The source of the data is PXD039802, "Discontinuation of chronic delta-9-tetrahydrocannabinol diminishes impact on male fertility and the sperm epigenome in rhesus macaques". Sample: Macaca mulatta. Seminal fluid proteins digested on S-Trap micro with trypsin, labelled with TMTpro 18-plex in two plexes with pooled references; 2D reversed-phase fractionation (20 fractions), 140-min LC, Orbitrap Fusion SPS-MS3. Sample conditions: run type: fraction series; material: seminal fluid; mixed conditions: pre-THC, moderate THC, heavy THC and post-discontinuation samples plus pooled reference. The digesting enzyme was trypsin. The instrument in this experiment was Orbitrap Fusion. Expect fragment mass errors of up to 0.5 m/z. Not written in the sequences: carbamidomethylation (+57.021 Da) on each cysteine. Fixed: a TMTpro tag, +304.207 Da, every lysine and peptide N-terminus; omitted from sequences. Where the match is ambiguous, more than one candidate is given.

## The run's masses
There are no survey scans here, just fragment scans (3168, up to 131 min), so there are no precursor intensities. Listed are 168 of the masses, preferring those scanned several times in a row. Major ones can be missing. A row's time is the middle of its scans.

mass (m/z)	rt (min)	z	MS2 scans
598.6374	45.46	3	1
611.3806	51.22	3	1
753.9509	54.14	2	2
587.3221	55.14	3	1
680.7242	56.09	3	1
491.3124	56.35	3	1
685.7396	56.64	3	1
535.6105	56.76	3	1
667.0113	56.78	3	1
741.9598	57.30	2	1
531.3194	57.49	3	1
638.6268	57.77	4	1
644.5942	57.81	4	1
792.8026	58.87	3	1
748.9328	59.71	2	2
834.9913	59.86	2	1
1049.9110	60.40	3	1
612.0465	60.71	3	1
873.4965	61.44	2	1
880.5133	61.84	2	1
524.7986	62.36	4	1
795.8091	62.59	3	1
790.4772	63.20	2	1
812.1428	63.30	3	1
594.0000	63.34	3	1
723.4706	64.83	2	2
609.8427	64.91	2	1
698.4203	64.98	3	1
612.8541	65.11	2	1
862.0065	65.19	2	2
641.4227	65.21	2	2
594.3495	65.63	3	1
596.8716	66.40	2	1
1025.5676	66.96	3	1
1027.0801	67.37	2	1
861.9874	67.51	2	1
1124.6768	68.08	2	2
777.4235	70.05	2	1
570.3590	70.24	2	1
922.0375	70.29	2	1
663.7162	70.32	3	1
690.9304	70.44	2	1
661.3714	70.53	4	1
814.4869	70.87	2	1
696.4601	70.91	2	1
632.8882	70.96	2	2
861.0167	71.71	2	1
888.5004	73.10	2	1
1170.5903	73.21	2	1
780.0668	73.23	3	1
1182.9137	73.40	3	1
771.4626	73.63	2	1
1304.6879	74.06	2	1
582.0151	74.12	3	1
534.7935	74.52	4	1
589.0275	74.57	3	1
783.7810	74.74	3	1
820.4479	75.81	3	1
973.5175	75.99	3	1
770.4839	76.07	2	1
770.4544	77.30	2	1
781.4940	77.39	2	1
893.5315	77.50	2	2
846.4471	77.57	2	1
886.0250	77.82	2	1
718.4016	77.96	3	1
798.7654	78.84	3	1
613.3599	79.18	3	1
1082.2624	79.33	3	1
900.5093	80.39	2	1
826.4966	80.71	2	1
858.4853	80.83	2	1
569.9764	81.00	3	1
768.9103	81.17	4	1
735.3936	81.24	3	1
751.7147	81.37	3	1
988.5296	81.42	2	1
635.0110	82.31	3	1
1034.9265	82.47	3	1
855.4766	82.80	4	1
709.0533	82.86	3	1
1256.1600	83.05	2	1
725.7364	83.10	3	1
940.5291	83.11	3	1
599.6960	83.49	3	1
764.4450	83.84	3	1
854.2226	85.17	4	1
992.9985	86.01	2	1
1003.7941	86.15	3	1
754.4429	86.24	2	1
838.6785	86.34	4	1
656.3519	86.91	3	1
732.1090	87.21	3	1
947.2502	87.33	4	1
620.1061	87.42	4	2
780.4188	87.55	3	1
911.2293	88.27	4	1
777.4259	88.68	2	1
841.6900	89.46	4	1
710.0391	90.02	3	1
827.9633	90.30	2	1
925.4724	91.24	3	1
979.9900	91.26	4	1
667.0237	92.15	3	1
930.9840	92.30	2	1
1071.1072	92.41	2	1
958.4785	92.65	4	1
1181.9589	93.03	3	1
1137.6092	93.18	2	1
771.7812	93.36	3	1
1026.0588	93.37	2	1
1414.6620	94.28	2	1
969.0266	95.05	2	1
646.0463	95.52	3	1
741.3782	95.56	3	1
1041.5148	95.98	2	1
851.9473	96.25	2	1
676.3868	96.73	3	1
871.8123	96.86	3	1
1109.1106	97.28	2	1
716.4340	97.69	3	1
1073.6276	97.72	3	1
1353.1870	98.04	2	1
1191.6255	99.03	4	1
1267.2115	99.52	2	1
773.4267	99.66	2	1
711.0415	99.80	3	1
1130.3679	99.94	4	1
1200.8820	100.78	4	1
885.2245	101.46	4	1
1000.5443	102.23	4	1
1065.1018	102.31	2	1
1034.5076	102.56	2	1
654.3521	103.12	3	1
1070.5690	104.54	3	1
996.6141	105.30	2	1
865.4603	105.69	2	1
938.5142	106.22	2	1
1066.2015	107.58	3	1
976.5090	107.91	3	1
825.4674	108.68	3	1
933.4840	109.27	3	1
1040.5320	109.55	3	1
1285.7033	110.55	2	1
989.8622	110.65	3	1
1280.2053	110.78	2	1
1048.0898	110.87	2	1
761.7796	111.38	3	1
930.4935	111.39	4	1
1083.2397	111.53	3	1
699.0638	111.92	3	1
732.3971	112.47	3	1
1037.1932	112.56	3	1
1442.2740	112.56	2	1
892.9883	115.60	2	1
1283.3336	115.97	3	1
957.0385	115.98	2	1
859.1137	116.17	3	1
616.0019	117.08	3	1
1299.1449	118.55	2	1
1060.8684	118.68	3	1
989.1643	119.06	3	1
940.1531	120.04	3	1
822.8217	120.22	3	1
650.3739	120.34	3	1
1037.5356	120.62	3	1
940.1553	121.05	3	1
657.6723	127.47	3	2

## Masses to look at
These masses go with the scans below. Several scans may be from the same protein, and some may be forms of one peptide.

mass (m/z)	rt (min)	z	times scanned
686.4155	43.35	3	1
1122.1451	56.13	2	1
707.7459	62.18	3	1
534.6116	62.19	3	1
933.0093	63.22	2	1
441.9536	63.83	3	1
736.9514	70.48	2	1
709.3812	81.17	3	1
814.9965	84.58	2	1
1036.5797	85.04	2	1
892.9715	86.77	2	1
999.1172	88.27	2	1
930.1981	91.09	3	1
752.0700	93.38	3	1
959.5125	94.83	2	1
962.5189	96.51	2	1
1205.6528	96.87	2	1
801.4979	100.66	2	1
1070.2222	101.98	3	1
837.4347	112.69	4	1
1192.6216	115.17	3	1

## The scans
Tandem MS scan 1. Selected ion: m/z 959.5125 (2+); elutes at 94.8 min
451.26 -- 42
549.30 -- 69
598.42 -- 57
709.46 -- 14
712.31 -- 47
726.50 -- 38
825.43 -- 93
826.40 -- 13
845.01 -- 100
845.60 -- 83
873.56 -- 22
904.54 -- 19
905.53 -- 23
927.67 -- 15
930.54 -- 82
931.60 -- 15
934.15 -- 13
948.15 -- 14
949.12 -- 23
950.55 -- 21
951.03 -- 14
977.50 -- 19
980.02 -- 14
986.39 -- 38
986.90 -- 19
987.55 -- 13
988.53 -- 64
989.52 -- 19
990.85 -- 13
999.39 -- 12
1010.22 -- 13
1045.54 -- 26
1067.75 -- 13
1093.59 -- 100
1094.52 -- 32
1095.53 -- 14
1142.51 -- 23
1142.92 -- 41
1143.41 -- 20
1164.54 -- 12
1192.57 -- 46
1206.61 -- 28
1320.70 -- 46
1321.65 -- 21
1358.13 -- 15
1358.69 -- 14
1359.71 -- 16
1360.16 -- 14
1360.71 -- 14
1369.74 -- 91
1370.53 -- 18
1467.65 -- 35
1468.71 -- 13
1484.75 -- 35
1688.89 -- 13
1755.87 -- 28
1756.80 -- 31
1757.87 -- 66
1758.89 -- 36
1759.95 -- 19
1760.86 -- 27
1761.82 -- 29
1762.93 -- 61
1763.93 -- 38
Peak identities: 451.26 [y1] | 598.42 [y2] | 726.50 [y3] | 873.56 [y4] | 930.54 [y5] | 1093.59 [y6] | 1206.61 [y7] | 1369.74 [y8] | 1484.75 [y9] | 549.30 [b2] | 712.31 [b3] | 825.43 [b4] | 988.53 [b5] | 1045.54 [b6] | 1192.57 [b7] | 1320.70 [b8] | 1467.65 [b9] | 709.46 [y3-17] | 1164.54 [a7] | 950.55 [precursor-18^2] | 826.40 [b4 iso1] | 931.60 [y5 iso1] | 989.52 [b5 iso1] | 1094.52 [y6 iso1] | 1321.65 [b8 iso1] | 1468.71 [b9 iso1]
Leading candidate: EDYIYGFQFK - firm
From: NAD(P)(+)--arginine ADP-ribosyltransferase (ART3, A0A5F8AMS9)

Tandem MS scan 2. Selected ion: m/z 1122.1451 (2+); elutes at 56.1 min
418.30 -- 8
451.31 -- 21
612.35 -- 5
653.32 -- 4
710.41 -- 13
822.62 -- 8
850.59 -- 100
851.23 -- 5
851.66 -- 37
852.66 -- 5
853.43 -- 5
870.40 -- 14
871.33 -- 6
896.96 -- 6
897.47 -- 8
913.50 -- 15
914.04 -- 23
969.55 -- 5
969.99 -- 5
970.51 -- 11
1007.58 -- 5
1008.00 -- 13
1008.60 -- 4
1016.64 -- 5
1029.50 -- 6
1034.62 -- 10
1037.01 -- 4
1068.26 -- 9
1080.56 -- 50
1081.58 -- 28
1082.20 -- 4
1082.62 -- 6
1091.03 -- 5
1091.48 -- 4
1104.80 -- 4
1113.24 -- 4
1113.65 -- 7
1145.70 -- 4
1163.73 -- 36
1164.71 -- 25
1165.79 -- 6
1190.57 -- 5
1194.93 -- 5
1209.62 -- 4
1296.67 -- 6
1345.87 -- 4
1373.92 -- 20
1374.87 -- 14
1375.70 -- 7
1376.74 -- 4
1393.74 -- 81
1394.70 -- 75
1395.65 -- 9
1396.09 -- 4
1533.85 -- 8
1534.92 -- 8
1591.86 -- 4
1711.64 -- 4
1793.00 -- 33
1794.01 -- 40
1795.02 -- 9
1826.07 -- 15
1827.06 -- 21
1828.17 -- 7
Peak identities: nothing assigned
Leading candidate: no peptide assigned

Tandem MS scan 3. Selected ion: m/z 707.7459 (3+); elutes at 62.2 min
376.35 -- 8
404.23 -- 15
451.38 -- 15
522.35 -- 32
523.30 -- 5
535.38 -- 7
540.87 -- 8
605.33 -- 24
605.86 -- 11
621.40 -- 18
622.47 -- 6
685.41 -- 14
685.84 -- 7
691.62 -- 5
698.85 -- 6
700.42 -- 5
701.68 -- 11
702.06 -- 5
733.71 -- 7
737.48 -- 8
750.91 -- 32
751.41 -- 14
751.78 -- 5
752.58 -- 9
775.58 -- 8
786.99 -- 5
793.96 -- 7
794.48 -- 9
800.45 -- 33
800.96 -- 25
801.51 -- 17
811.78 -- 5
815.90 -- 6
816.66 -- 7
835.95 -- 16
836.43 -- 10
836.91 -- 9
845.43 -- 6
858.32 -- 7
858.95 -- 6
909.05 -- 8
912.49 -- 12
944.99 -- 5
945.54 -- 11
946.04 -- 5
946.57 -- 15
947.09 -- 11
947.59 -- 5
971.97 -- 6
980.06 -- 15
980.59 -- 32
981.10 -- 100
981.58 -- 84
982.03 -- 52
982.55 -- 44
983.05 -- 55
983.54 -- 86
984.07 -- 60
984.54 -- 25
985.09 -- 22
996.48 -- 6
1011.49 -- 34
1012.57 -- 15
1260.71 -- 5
Peak identities: 451.38 [y1] | 522.35 [y2] | 621.40 [y3] | 912.49 [y5] | 737.48 [y7^2] | 793.96 [y8^2] | 535.38 [b2] | 540.87 [b4^2] | 605.33 [b5^2] | 685.41 [b6^2] | 750.91 [b7^2] | 800.45 [b8^2] | 835.95 [b9^2] | 523.30 [y2 iso1] | 622.47 [y3 iso1]
Leading candidate: TELKECMVAK - firm
From: Prolactin-inducible protein homolog (PIP, A0A5F7ZLR3)

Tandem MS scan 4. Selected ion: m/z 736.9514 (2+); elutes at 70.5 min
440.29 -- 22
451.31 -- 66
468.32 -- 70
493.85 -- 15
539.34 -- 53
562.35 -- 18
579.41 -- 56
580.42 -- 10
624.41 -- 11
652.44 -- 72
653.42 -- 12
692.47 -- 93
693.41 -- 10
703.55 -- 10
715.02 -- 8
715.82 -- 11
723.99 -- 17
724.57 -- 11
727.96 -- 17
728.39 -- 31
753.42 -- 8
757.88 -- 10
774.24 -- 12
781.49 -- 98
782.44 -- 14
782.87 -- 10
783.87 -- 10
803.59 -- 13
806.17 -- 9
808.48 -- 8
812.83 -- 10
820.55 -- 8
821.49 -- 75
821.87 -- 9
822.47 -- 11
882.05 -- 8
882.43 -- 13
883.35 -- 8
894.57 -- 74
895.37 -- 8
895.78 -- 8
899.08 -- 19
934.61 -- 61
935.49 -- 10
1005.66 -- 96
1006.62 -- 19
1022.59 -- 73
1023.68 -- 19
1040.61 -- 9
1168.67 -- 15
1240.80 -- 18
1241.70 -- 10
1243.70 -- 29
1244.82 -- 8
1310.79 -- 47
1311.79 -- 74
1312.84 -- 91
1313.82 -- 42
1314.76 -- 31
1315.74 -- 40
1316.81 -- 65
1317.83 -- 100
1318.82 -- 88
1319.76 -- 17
Peak identities: 451.31 [y1] | 579.41 [y2] | 692.47 [y3] | 821.49 [y4] | 934.61 [y5] | 1005.66 [y6] | 468.32 [b1] | 539.34 [b2] | 652.44 [b3] | 781.49 [b4] | 894.57 [b5] | 1022.59 [b6] | 562.35 [y2-17] | 440.29 [a1] | 624.41 [a3] | 753.42 [a4] | 727.96 [precursor-18^2] | 580.42 [y2 iso1] | 653.42 [b3 iso1] | 693.41 [y3 iso1] | 782.44 [b4 iso1] | 935.49 [y5 iso1] | 1006.62 [y6 iso1] | 1023.68 [b6 iso1]
Leading candidate: YALELQK - firm
From: Alkaline phosphatase (ALPL, A0A1D5R5B1)

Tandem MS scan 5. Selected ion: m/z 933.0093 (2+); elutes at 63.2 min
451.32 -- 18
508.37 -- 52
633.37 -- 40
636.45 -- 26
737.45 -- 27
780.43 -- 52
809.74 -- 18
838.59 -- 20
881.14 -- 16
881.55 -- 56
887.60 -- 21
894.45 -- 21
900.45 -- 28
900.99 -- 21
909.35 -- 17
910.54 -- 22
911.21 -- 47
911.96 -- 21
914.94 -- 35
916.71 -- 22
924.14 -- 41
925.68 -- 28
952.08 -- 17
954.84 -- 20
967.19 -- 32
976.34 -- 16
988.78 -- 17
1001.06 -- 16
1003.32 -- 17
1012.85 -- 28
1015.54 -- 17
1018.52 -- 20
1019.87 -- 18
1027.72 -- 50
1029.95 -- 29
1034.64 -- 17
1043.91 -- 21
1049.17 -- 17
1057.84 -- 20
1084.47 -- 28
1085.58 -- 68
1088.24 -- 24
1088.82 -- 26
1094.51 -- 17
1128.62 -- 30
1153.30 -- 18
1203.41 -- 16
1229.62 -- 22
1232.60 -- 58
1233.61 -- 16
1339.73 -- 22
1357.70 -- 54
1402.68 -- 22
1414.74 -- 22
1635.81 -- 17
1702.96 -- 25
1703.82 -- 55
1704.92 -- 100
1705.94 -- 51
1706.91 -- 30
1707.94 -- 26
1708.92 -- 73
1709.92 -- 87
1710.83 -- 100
Peak identities: 451.32 [y1] | 508.37 [y2] | 636.45 [y3] | 737.45 [y4] | 838.59 [y5] | 925.68 [y6] | 1085.58 [y7] | 1232.60 [y8] | 1402.68 [y10] | 633.37 [b4] | 780.43 [b5] | 1128.62 [b8] | 1229.62 [b9] | 1357.70 [b10] | 1414.74 [b11] | 1339.73 [b10-18] | 924.14 [precursor-18^2] | 1233.61 [y8 iso1]
Leading candidate: GTGLFCSTTQGK - firm
From: Alpha-mannosidase (MAN2A1, H9EVC7)

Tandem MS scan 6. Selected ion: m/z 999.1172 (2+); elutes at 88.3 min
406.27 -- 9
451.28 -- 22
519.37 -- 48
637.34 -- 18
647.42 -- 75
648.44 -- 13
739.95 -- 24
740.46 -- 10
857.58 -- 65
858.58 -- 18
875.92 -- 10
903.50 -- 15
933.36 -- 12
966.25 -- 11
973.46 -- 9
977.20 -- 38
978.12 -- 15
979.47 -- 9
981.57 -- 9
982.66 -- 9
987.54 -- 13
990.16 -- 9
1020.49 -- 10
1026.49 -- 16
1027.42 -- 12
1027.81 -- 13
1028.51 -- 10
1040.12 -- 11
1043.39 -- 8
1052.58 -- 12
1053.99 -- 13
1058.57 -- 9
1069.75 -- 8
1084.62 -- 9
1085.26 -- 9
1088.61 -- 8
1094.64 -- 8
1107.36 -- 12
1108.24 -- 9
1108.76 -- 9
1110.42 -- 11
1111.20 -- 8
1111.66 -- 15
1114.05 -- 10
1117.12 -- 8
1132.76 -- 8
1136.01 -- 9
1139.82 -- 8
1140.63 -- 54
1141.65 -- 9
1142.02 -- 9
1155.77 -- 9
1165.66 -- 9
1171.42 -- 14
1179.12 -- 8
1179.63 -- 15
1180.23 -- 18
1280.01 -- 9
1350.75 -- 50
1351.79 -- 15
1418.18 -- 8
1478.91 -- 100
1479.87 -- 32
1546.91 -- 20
Peak identities: 451.28 [y1] | 647.42 [y3] | 857.58 [y5] | 1084.62 [y7] | 1155.77 [y8] | 1478.91 [y11] | 739.95 [y11^2] | 406.27 [b1] | 519.37 [b2] | 1140.63 [b8] | 1350.75 [b10] | 1546.91 [b12] | 990.16 [precursor-18^2] | 648.44 [y3 iso1] | 858.58 [y5 iso1] | 1141.65 [b8 iso1] | 1351.79 [b10 iso1] | 1479.87 [y11 iso1]
Leading candidate: TIPPEANIPIPVK - firm
From: Peptidyl-glycine alpha-amidating monooxygenase isoform a preproprotein (PAM, I0FS58)

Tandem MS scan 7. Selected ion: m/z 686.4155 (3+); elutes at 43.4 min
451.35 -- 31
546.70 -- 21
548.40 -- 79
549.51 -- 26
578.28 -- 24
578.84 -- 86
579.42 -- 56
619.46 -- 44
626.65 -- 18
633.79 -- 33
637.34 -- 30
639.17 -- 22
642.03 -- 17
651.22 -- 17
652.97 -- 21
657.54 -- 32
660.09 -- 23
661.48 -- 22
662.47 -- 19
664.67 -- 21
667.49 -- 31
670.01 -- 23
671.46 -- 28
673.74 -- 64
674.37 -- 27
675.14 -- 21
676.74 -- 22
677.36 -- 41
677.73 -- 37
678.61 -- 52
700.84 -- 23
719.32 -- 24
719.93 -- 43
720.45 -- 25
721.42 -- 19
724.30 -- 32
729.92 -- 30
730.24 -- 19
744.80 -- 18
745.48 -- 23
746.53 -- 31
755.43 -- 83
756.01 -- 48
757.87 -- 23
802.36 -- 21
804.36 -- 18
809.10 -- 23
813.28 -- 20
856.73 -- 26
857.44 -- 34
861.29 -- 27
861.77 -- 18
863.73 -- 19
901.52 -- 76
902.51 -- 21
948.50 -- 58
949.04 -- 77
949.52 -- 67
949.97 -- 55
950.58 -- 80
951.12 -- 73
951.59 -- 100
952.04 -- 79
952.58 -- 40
Peak identities: 451.35 [y1] | 548.40 [y2] | 619.46 [y3] | 901.52 [y6] | 667.49 [y7^2] | 724.30 [b3] | 719.93 [b7^2] | 755.43 [b8^2] | 578.28 [b2-18] | 804.36 [y5 or b9^2] | 549.51 [y2 iso1] | 902.51 [y6 iso1]
Leading candidate: YQQKPGQAPK - firm
From: Immunoglobulin kappa variable 4-1 (F7HU19)

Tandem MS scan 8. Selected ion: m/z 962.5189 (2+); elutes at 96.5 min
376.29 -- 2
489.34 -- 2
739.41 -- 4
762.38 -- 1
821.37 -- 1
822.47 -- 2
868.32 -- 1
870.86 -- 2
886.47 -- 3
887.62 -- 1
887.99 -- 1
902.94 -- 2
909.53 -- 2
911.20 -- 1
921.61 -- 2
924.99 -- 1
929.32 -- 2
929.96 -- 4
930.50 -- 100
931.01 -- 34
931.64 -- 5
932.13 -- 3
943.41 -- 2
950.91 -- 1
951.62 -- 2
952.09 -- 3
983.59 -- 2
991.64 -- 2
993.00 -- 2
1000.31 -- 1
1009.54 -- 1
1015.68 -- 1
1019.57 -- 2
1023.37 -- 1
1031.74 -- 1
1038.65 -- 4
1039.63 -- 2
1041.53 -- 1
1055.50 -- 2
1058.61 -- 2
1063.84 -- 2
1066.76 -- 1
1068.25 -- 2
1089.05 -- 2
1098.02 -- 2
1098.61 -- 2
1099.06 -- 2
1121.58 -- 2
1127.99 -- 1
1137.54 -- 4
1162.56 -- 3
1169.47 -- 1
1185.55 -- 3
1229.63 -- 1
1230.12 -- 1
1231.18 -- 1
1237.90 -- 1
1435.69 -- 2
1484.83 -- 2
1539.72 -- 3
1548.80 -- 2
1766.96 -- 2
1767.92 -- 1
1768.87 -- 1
Peak identities: 739.41 [y7] | 886.47 [y8] | 1162.56 [y10] | 1435.69 [y12] | 1548.80 [y13] | 909.53 [b5] | 1038.65 [b6] | 1185.55 [b7] | 1539.72 [b11] | 887.62 [y8 iso1] | 1039.63 [b6 iso1]
Leading candidate: ALCLFEM[+15.9949]PTGVPLR - good
From: Amine oxidase (EGK_14339, G7MNG0)

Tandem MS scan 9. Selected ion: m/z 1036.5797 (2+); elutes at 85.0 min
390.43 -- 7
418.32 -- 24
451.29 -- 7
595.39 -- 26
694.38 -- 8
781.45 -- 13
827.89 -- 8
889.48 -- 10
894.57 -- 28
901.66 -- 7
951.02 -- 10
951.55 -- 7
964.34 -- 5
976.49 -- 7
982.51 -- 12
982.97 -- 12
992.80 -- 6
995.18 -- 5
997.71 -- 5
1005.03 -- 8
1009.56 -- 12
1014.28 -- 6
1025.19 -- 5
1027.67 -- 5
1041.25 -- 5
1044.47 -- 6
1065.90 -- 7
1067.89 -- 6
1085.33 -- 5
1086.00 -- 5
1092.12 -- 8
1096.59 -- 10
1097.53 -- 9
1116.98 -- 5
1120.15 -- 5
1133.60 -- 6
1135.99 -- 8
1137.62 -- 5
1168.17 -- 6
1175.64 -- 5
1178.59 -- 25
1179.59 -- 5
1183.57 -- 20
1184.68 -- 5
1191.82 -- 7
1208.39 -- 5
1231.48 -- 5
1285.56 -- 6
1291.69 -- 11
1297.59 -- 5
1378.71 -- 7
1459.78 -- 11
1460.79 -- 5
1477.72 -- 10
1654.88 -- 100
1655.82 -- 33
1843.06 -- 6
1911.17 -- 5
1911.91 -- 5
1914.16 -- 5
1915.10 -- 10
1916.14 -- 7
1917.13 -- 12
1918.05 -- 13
Peak identities: 451.29 [y1] | 595.39 [y3] | 694.38 [y4] | 781.45 [y5] | 894.57 [y6] | 1009.56 [y7] | 1096.59 [y8] | 1183.57 [y9] | 1654.88 [y13] | 827.89 [y13^2] | 418.32 [b1] | 889.48 [b5] | 976.49 [b6] | 1178.59 [b8] | 1291.69 [b9] | 1378.71 [b10] | 1477.72 [b11] | 1459.78 [b11-18] | 390.43 [a1] | 1027.67 [precursor-18^2] | 1179.59 [b8 iso1] | 1184.68 [y9 iso1] | 1460.79 [b11-18 iso1] | 1655.82 [y13 iso1]
Leading candidate: LPCTLSSDLSVGSK - firm
From: Immunoglobulin lambda variable 11-55 (non-functional) (A0A5F7ZC88)

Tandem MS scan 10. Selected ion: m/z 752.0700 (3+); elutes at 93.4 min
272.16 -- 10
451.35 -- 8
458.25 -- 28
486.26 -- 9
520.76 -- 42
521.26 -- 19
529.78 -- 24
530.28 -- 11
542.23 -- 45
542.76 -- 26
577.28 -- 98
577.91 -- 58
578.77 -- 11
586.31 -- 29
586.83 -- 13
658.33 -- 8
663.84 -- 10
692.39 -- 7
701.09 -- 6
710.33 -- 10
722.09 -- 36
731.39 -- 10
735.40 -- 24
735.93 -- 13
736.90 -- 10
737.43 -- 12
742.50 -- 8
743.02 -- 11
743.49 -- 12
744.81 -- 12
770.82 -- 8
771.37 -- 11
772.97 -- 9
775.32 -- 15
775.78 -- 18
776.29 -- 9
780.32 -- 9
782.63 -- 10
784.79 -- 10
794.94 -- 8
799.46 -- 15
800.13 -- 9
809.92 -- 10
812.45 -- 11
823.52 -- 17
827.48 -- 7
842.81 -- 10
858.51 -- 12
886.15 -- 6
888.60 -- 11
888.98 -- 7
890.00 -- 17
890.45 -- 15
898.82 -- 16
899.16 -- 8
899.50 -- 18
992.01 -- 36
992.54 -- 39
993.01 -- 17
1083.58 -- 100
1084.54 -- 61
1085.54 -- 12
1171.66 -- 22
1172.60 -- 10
Peak identities: 272.16 [y2] | 458.25 [y3] | 1083.58 [y9] | 542.23 [y9^2] | 784.79 [y14^2] | 799.46 [b4] | 486.26 [b6^2] | 529.78 [b7^2] | 1171.66 [b8] | 586.31 [b8^2] | 842.81 [b13^2] | 899.16 [b14^2] | 992.01 [b15^2] | 577.28 [b8-18^2] | 890.00 [b14-18^2] | 1084.54 [y9 iso1] | 1172.60 [b8 iso1]
Leading candidate: HLMLDGSLPEAQSLWPR - firm
From: Sphingomyelin phosphodiesterase (SMPD1, F7C9N4)

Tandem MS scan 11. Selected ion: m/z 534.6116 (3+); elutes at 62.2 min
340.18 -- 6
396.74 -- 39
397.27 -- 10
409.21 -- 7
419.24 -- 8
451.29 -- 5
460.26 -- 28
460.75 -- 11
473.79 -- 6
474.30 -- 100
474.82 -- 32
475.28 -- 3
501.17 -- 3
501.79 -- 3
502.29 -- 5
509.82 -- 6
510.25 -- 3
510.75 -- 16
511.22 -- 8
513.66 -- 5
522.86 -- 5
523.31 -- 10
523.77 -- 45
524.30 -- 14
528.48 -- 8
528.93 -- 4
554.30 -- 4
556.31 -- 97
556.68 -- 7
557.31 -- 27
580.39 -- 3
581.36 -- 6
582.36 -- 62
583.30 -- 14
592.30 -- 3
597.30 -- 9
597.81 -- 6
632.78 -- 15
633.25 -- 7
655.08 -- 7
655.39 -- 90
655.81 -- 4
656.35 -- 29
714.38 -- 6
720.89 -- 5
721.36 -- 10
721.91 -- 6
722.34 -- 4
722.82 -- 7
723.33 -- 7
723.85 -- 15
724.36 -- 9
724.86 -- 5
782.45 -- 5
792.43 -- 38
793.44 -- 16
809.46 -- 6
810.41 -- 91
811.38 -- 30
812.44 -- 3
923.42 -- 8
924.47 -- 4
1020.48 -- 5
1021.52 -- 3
Peak identities: 409.21 [y3] | 556.31 [y4] | 655.39 [y5] | 792.43 [y6] | 396.74 [y6^2] | 923.42 [y7] | 1020.48 [y8] | 510.75 [y8^2] | 592.30 [y9^2] | 419.24 [b1] | 582.36 [b2] | 810.41 [b4] | 474.30 [b5^2] | 523.77 [b6^2] | 597.30 [b7^2] | 632.78 [b8^2] | 714.38 [b9^2] | 554.30 [a2] | 782.45 [a4] | 583.30 [b2 iso1] | 811.38 [b4 iso1] | 924.47 [y7 iso1] | 1021.52 [y8 iso1]
Leading candidate: NYPMHVFAYR - firm
From: Peptidyl-glycine alpha-amidating monooxygenase isoform a preproprotein (PAM, I0FS58)

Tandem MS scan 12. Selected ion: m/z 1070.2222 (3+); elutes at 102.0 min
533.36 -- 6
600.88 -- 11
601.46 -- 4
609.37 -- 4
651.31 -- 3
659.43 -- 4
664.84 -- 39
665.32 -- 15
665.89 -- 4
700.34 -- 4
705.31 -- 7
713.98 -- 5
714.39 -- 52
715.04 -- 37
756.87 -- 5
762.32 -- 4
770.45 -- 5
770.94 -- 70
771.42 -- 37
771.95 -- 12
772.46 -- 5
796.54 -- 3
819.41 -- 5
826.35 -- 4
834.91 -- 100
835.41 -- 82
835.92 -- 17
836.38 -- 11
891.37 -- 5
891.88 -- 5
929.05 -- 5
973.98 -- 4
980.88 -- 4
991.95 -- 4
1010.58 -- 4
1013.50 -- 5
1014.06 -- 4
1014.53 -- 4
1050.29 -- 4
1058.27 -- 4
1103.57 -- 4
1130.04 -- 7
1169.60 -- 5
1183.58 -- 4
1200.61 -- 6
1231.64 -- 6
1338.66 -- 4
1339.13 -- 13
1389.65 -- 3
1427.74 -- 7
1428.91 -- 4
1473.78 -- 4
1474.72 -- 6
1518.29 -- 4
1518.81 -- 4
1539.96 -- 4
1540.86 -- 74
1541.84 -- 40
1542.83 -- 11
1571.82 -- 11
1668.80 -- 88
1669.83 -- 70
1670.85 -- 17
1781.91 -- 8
Peak identities: 533.36 [y4] | 1103.57 [y9] | 1231.64 [y10] | 1474.72 [y12] | 1571.82 [y13] | 1668.80 [y14] | 834.91 [y14^2] | 1781.91 [y15] | 891.37 [y15^2] | 659.43 [b3] | 796.54 [b4] | 1200.61 [b8] | 600.88 [b8^2] | 664.84 [b9^2] | 1427.74 [b10] | 714.39 [b10^2] | 1540.86 [b11] | 770.94 [b11^2] | 819.41 [b12^2] | 1339.13 [b21^2] | 1183.58 [b8-17] | 1428.91 [b10 iso1] | 1541.84 [b11 iso1] | 1669.83 [y14 iso1]
Leading candidate: LQIHSMADQVLPPGWQEEQAITWAR - firm
From: Amine oxidase (EGK_14339, G7MNG0)

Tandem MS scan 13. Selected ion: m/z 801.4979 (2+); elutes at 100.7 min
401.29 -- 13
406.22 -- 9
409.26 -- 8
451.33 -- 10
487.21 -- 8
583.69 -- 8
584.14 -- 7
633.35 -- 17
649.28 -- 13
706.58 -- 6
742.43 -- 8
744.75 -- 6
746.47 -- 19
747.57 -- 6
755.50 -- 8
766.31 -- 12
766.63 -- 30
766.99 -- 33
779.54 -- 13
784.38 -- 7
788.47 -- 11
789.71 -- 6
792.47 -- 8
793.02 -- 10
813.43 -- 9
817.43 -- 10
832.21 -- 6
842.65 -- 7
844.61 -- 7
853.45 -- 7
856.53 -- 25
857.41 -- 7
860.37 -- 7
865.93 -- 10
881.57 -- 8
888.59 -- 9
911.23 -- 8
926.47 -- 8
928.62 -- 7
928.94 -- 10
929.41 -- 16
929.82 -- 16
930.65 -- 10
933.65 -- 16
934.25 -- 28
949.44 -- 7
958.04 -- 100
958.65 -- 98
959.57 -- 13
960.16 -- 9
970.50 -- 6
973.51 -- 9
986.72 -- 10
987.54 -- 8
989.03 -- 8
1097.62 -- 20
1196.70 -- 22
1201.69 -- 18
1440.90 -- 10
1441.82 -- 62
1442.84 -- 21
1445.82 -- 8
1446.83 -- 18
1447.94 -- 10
Peak identities: 401.29 [y3] | 856.53 [y8] | 1097.62 [y10] | 1196.70 [y11] | 406.22 [b1] | 633.35 [b3] | 746.47 [b4] | 817.43 [b5] | 888.59 [b6] | 987.54 [b7] | 1201.69 [b9] | 487.21 [b2-18] | 970.50 [b7-17] | 792.47 [precursor-18^2] | 747.57 [b4 iso1] | 857.41 [y8 iso1]
Leading candidate: TVQIAAVVDIIR - firm
From: Prolactin-inducible protein homolog (PIP, A0A5F7ZLR3)

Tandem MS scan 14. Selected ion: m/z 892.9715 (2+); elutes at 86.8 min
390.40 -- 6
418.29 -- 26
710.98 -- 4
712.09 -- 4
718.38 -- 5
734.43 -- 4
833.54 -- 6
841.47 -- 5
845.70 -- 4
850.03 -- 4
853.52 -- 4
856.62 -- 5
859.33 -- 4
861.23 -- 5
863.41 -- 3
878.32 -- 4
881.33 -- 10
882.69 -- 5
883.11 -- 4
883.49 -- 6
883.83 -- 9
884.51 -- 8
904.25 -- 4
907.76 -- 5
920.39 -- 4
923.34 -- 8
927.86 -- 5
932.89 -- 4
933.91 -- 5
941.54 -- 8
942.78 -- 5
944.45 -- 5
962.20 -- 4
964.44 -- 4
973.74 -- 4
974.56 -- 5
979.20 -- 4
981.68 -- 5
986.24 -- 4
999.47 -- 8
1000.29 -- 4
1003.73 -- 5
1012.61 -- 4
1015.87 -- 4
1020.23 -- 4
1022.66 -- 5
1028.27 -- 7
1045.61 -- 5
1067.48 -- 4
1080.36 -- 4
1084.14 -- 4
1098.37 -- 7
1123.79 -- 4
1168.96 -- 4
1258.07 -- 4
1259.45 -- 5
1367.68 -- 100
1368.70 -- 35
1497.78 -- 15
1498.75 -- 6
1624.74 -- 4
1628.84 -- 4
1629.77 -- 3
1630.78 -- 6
Peak identities: 718.38 [y6] | 944.45 [y8] | 1367.68 [y11] | 418.29 [b1] | 841.47 [b4] | 1067.48 [b6] | 1497.78 [b10] | 390.40 [a1] | 883.83 [precursor-18^2] | 1368.70 [y11 iso1] | 1498.75 [b10 iso1]
Leading candidate: IPYYPEVESDLR - good
From: Sperm associated antigen 11B (SPAG11B, A0A5F7ZHF7)

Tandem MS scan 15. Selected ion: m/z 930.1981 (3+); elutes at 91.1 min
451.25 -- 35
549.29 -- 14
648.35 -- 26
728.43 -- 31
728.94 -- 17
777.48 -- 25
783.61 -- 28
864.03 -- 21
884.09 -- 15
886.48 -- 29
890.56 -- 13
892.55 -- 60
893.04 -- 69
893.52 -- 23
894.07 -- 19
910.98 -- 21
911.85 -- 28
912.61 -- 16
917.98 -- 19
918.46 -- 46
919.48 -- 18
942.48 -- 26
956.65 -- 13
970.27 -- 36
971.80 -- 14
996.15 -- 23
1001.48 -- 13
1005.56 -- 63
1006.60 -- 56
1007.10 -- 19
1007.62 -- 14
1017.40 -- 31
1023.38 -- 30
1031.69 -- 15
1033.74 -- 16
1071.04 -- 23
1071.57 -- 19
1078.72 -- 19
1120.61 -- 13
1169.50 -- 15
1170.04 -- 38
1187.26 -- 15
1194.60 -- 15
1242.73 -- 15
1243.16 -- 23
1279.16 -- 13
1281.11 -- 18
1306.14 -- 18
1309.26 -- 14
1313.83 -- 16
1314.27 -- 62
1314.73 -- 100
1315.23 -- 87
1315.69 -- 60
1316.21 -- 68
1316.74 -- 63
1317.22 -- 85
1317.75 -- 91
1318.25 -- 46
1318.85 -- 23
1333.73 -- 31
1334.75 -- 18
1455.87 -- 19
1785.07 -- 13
Peak identities: 451.25 [y1] | 918.46 [y6] | 1017.40 [y7] | 1455.87 [y11] | 728.43 [y11^2] | 892.55 [y14^2] | 1071.04 [y17^2] | 1120.61 [y18^2] | 1194.60 [y19^2] | 549.29 [b2] | 648.35 [b3] | 777.48 [b4] | 890.56 [b5] | 1005.56 [b6] | 1333.73 [b9] | 886.48 [b13^2] | 1170.04 [b19^2] | 919.48 [y6 iso1] | 1334.75 [b9 iso1]
Leading candidate: PFVELDTNLPANRVPAGLEK - firm
From: D-dopachrome decarboxylase (DDT, A0A5F8ALG2)

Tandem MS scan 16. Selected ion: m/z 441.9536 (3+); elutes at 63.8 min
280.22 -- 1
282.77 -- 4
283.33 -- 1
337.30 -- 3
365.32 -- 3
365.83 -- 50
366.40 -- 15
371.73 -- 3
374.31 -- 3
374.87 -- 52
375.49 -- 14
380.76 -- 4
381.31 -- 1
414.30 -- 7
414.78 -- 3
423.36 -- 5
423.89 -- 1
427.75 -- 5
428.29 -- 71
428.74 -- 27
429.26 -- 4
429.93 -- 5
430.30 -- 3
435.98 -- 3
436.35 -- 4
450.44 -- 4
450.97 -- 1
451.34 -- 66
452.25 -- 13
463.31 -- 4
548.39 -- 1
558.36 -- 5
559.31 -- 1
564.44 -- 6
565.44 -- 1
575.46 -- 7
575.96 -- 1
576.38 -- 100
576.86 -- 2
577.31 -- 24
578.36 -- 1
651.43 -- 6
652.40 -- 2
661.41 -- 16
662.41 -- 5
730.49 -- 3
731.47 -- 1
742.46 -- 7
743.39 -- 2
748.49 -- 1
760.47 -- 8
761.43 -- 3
Peak identities: 451.34 [y1] | 564.44 [y2] | 651.43 [y3] | 748.49 [y4] | 374.87 [y4^2] | 463.31 [b2] | 576.38 [b3] | 337.30 [b4^2] | 760.47 [b5] | 380.76 [b5^2] | 365.83 [y4-18^2] | 558.36 [b3-18] | 742.46 [b5-18] | 428.29 [b6-18^2] | 452.25 [y1 iso1] | 559.31 [b3-18 iso1] | 565.44 [y2 iso1] | 652.40 [y3 iso1] | 743.39 [b5-18 iso1] | 761.43 [b5 iso1]
Leading candidate: ASIPSIK - good
From: Phosphoglycerate kinase (PGK2, F7H0D2)

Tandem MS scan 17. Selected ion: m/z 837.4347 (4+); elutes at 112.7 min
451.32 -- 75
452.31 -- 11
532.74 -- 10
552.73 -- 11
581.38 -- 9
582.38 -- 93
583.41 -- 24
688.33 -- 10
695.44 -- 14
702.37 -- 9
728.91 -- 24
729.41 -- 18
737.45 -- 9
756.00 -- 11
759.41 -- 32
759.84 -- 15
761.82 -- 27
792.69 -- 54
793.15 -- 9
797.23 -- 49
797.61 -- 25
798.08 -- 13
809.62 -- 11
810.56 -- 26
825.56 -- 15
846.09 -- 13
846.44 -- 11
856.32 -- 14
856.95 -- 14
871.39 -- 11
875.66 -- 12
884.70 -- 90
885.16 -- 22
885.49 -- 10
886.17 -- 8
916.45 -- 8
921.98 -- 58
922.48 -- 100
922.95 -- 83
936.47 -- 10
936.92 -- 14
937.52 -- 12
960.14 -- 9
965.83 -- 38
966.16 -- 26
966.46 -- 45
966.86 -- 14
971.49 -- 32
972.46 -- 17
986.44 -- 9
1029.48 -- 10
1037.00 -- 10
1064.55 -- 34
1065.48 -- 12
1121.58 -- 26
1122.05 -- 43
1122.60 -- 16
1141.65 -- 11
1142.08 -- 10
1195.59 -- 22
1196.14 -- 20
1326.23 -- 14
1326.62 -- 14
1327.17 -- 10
Peak identities: nothing assigned
Leading candidate: unknown

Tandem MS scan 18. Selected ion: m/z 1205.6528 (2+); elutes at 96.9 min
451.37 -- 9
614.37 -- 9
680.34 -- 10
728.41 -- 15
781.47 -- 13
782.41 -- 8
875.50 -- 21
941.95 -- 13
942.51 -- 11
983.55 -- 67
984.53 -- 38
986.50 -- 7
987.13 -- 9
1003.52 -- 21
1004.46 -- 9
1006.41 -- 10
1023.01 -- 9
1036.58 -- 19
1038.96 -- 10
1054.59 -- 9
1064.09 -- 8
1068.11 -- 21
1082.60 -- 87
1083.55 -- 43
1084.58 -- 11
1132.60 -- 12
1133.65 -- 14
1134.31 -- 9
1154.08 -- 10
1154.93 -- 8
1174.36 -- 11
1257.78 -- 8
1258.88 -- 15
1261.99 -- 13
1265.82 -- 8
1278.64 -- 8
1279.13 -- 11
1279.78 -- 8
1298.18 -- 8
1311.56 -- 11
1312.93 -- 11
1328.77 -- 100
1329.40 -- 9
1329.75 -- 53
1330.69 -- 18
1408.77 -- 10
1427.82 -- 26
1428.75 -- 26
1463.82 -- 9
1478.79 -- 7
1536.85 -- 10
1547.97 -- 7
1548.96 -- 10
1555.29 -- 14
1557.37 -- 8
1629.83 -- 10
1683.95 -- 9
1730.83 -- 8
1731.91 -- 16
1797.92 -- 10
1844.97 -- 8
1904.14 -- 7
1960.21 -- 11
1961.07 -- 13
Peak identities: 451.37 [y1] | 614.37 [y2] | 728.41 [y3] | 875.50 [y4] | 1003.52 [y6] | 1132.60 [y7] | 1328.77 [y9] | 1427.82 [y10] | 1629.83 [y12] | 1730.83 [y13] | 680.34 [b3] | 781.47 [b4] | 983.55 [b6] | 1082.60 [b7] | 1278.64 [b9] | 986.50 [y6-17] | 1054.59 [a7] | 782.41 [b4 iso1] | 984.53 [b6 iso1] | 1004.46 [y6 iso1] | 1083.55 [b7 iso1] | 1428.75 [y10 iso1]
Leading candidate: VYLTSDVPVEGAFNYK - good
From: Prolactin-inducible protein homolog (PIP, A0A5F7ZLR3)

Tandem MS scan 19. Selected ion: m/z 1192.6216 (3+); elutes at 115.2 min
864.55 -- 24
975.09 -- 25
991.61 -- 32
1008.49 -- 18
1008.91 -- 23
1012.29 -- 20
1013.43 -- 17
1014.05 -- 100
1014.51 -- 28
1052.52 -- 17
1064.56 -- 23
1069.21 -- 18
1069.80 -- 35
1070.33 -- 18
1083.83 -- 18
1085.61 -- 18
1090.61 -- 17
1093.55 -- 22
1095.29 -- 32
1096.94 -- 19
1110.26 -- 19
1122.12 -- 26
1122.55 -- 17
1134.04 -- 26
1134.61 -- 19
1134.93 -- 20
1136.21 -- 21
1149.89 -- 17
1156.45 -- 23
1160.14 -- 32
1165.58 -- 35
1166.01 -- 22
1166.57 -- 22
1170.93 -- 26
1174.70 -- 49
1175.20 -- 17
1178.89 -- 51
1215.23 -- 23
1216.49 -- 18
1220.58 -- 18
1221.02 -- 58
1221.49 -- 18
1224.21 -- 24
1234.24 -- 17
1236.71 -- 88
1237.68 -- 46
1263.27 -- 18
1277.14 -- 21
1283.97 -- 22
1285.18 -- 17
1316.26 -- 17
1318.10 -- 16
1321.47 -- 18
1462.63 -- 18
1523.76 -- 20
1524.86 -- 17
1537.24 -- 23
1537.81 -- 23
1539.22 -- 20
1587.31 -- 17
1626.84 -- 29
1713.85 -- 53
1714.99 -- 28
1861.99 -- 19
Peak identities: 864.55 [y7] | 1236.71 [y10] | 1523.76 [y13] | 1861.99 [y16] | 975.09 [y17^2] | 1052.52 [b7] | 1165.58 [b8] | 1626.84 [b12] | 1713.85 [b13] | 1069.80 [b17^2] | 1537.81 [b25^2] | 1587.31 [b26^2] | 1122.55 [y9-17] | 1237.68 [y10 iso1] | 1524.86 [y13 iso1] | 1714.99 [b13 iso1]
Leading candidate: FSSPTLDLQGEFSPLQSSLPCDIHLVNLR via the M+1 peak - fair
From: Alpha-mannosidase (MAN2A1, H9EVC7), if the peptide is right

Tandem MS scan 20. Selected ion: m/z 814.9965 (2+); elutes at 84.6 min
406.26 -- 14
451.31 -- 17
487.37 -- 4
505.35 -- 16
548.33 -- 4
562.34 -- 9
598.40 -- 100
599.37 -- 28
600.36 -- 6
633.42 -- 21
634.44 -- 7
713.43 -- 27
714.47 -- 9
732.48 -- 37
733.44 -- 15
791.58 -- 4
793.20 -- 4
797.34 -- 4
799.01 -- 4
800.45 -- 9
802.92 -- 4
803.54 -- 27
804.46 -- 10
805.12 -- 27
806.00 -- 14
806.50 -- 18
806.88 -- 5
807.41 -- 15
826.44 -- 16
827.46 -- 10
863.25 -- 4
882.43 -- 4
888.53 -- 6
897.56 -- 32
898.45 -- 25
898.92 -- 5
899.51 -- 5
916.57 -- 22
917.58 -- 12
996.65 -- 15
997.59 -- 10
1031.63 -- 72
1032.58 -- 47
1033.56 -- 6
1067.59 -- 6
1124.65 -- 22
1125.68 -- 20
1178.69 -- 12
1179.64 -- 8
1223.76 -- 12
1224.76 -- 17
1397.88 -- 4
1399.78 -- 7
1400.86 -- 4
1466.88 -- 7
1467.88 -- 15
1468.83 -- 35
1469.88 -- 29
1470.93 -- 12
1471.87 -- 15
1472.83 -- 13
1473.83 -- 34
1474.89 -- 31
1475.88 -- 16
Peak identities: 451.31 [y1] | 598.40 [y2] | 713.43 [y3] | 826.44 [y4] | 897.56 [y5] | 996.65 [y6] | 1067.59 [y7] | 1124.65 [y8] | 1223.76 [y9] | 406.26 [b1] | 505.35 [b2] | 562.34 [b3] | 633.42 [b4] | 732.48 [b5] | 803.54 [b6] | 916.57 [b7] | 1031.63 [b8] | 1178.69 [b9] | 487.37 [b2-18] | 888.53 [a7] | 599.37 [y2 iso1] | 634.44 [b4 iso1] | 733.44 [b5 iso1] | 804.46 [b6 iso1] | 827.46 [y4 iso1] | 917.58 [b7 iso1] | 997.59 [y6 iso1] | 1032.58 [b8 iso1] | 1179.64 [b9 iso1]
Leading candidate: TVGAVALDFK - firm
From: Isoaspartyl peptidase/L-asparaginase (ASRGL1, F6SYY2)

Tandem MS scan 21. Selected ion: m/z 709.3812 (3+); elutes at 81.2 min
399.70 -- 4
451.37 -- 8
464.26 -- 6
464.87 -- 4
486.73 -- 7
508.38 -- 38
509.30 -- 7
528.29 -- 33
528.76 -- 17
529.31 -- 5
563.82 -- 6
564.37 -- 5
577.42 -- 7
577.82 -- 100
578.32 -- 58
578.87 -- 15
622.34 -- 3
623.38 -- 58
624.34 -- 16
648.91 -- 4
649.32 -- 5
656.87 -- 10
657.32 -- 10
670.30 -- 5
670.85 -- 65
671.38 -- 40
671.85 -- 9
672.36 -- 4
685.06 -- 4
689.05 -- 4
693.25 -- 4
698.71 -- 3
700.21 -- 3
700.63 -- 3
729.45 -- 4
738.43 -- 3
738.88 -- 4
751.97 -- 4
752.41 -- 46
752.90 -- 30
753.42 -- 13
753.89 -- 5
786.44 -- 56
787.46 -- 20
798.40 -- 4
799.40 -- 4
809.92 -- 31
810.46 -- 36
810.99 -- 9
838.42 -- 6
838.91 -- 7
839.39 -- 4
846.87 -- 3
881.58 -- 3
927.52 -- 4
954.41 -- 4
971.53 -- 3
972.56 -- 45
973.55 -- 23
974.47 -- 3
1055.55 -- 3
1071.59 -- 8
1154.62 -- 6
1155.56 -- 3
Peak identities: 451.37 [y1] | 508.38 [y2] | 623.38 [y3] | 786.44 [y4] | 972.56 [y5] | 1071.59 [y6] | 798.40 [b4] | 927.52 [b5] | 464.26 [b5^2] | 1055.55 [b6] | 528.29 [b6^2] | 1154.62 [b7] | 577.82 [b7^2] | 670.85 [b8^2] | 752.41 [b9^2] | 809.92 [b10^2] | 838.42 [b11^2] | 509.30 [y2 iso1] | 624.34 [y3 iso1] | 787.46 [y4 iso1] | 973.55 [y5 iso1] | 1155.56 [b7 iso1]
Leading candidate: HWAVEQVWYN[+0.9840]GK - firm
From: Amine oxidase (EGK_14339, G7MNG0)

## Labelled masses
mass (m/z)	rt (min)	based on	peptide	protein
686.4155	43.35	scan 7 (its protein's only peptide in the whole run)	YQQKPGQAPK	Immunoglobulin kappa variable 4-1 (F7HU19) (rests on one peptide)
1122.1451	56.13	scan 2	unassigned	-
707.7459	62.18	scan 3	TELKECMVAK	PIP
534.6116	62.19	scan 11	NYPMHVFAYR	PAM
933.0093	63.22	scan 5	GTGLFCSTTQGK	MAN2A1
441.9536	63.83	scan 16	ASIPSIK	PGK2
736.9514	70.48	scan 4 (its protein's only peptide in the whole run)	YALELQK	ALPL (rests on one peptide)
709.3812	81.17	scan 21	HWAVEQVWYN[+0.9840]GK	Amine oxidase (G7MNG0)
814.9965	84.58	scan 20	TVGAVALDFK	ASRGL1
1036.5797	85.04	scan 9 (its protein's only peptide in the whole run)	LPCTLSSDLSVGSK	Immunoglobulin lambda variable 11-55 (non-functional) (A0A5F7ZC88) (rests on one peptide)
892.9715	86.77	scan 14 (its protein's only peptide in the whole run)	IPYYPEVESDLR	SPAG11B (rests on one peptide)
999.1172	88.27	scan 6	TIPPEANIPIPVK	PAM
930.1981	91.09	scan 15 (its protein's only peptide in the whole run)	PFVELDTNLPANRVPAGLEK	DDT (rests on one peptide)
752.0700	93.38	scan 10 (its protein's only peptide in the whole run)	HLMLDGSLPEAQSLWPR	SMPD1 (rests on one peptide)
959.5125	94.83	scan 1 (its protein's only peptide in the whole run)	EDYIYGFQFK	ART3 (rests on one peptide)
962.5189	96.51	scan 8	ALCLFEM[+15.9949]PTGVPLR	Amine oxidase (G7MNG0)
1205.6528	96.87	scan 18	VYLTSDVPVEGAFNYK	PIP
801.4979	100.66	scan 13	TVQIAAVVDIIR	PIP
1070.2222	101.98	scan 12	LQIHSMADQVLPPGWQEEQAITWAR	Amine oxidase (G7MNG0)
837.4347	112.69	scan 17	unassigned	-
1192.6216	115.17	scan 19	FSSPTLDLQGEFSPLQSSLPCDIHLVNLR via the M+1 peak (uncertain)	MAN2A1, if the peptide is right

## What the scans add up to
- Scans 3, 13 and 18: 3 peptides of Prolactin-inducible protein homolog (PIP, A0A5F7ZLR3). These scans cover residues 60-85 and 107-118 of its 145 residues.
- Scans 6 and 11: 2 peptides of Peptidyl-glycine alpha-amidating monooxygenase isoform a preproprotein (PAM, I0FS58). These scans cover residues 227-236 and 341-353 of its 976 residues.
- Scans 8, 12 and 21: 3 peptides of Amine oxidase (EGK_14339, G7MNG0). These scans cover residues 234-245, 419-432 and 599-623 of its 755 residues.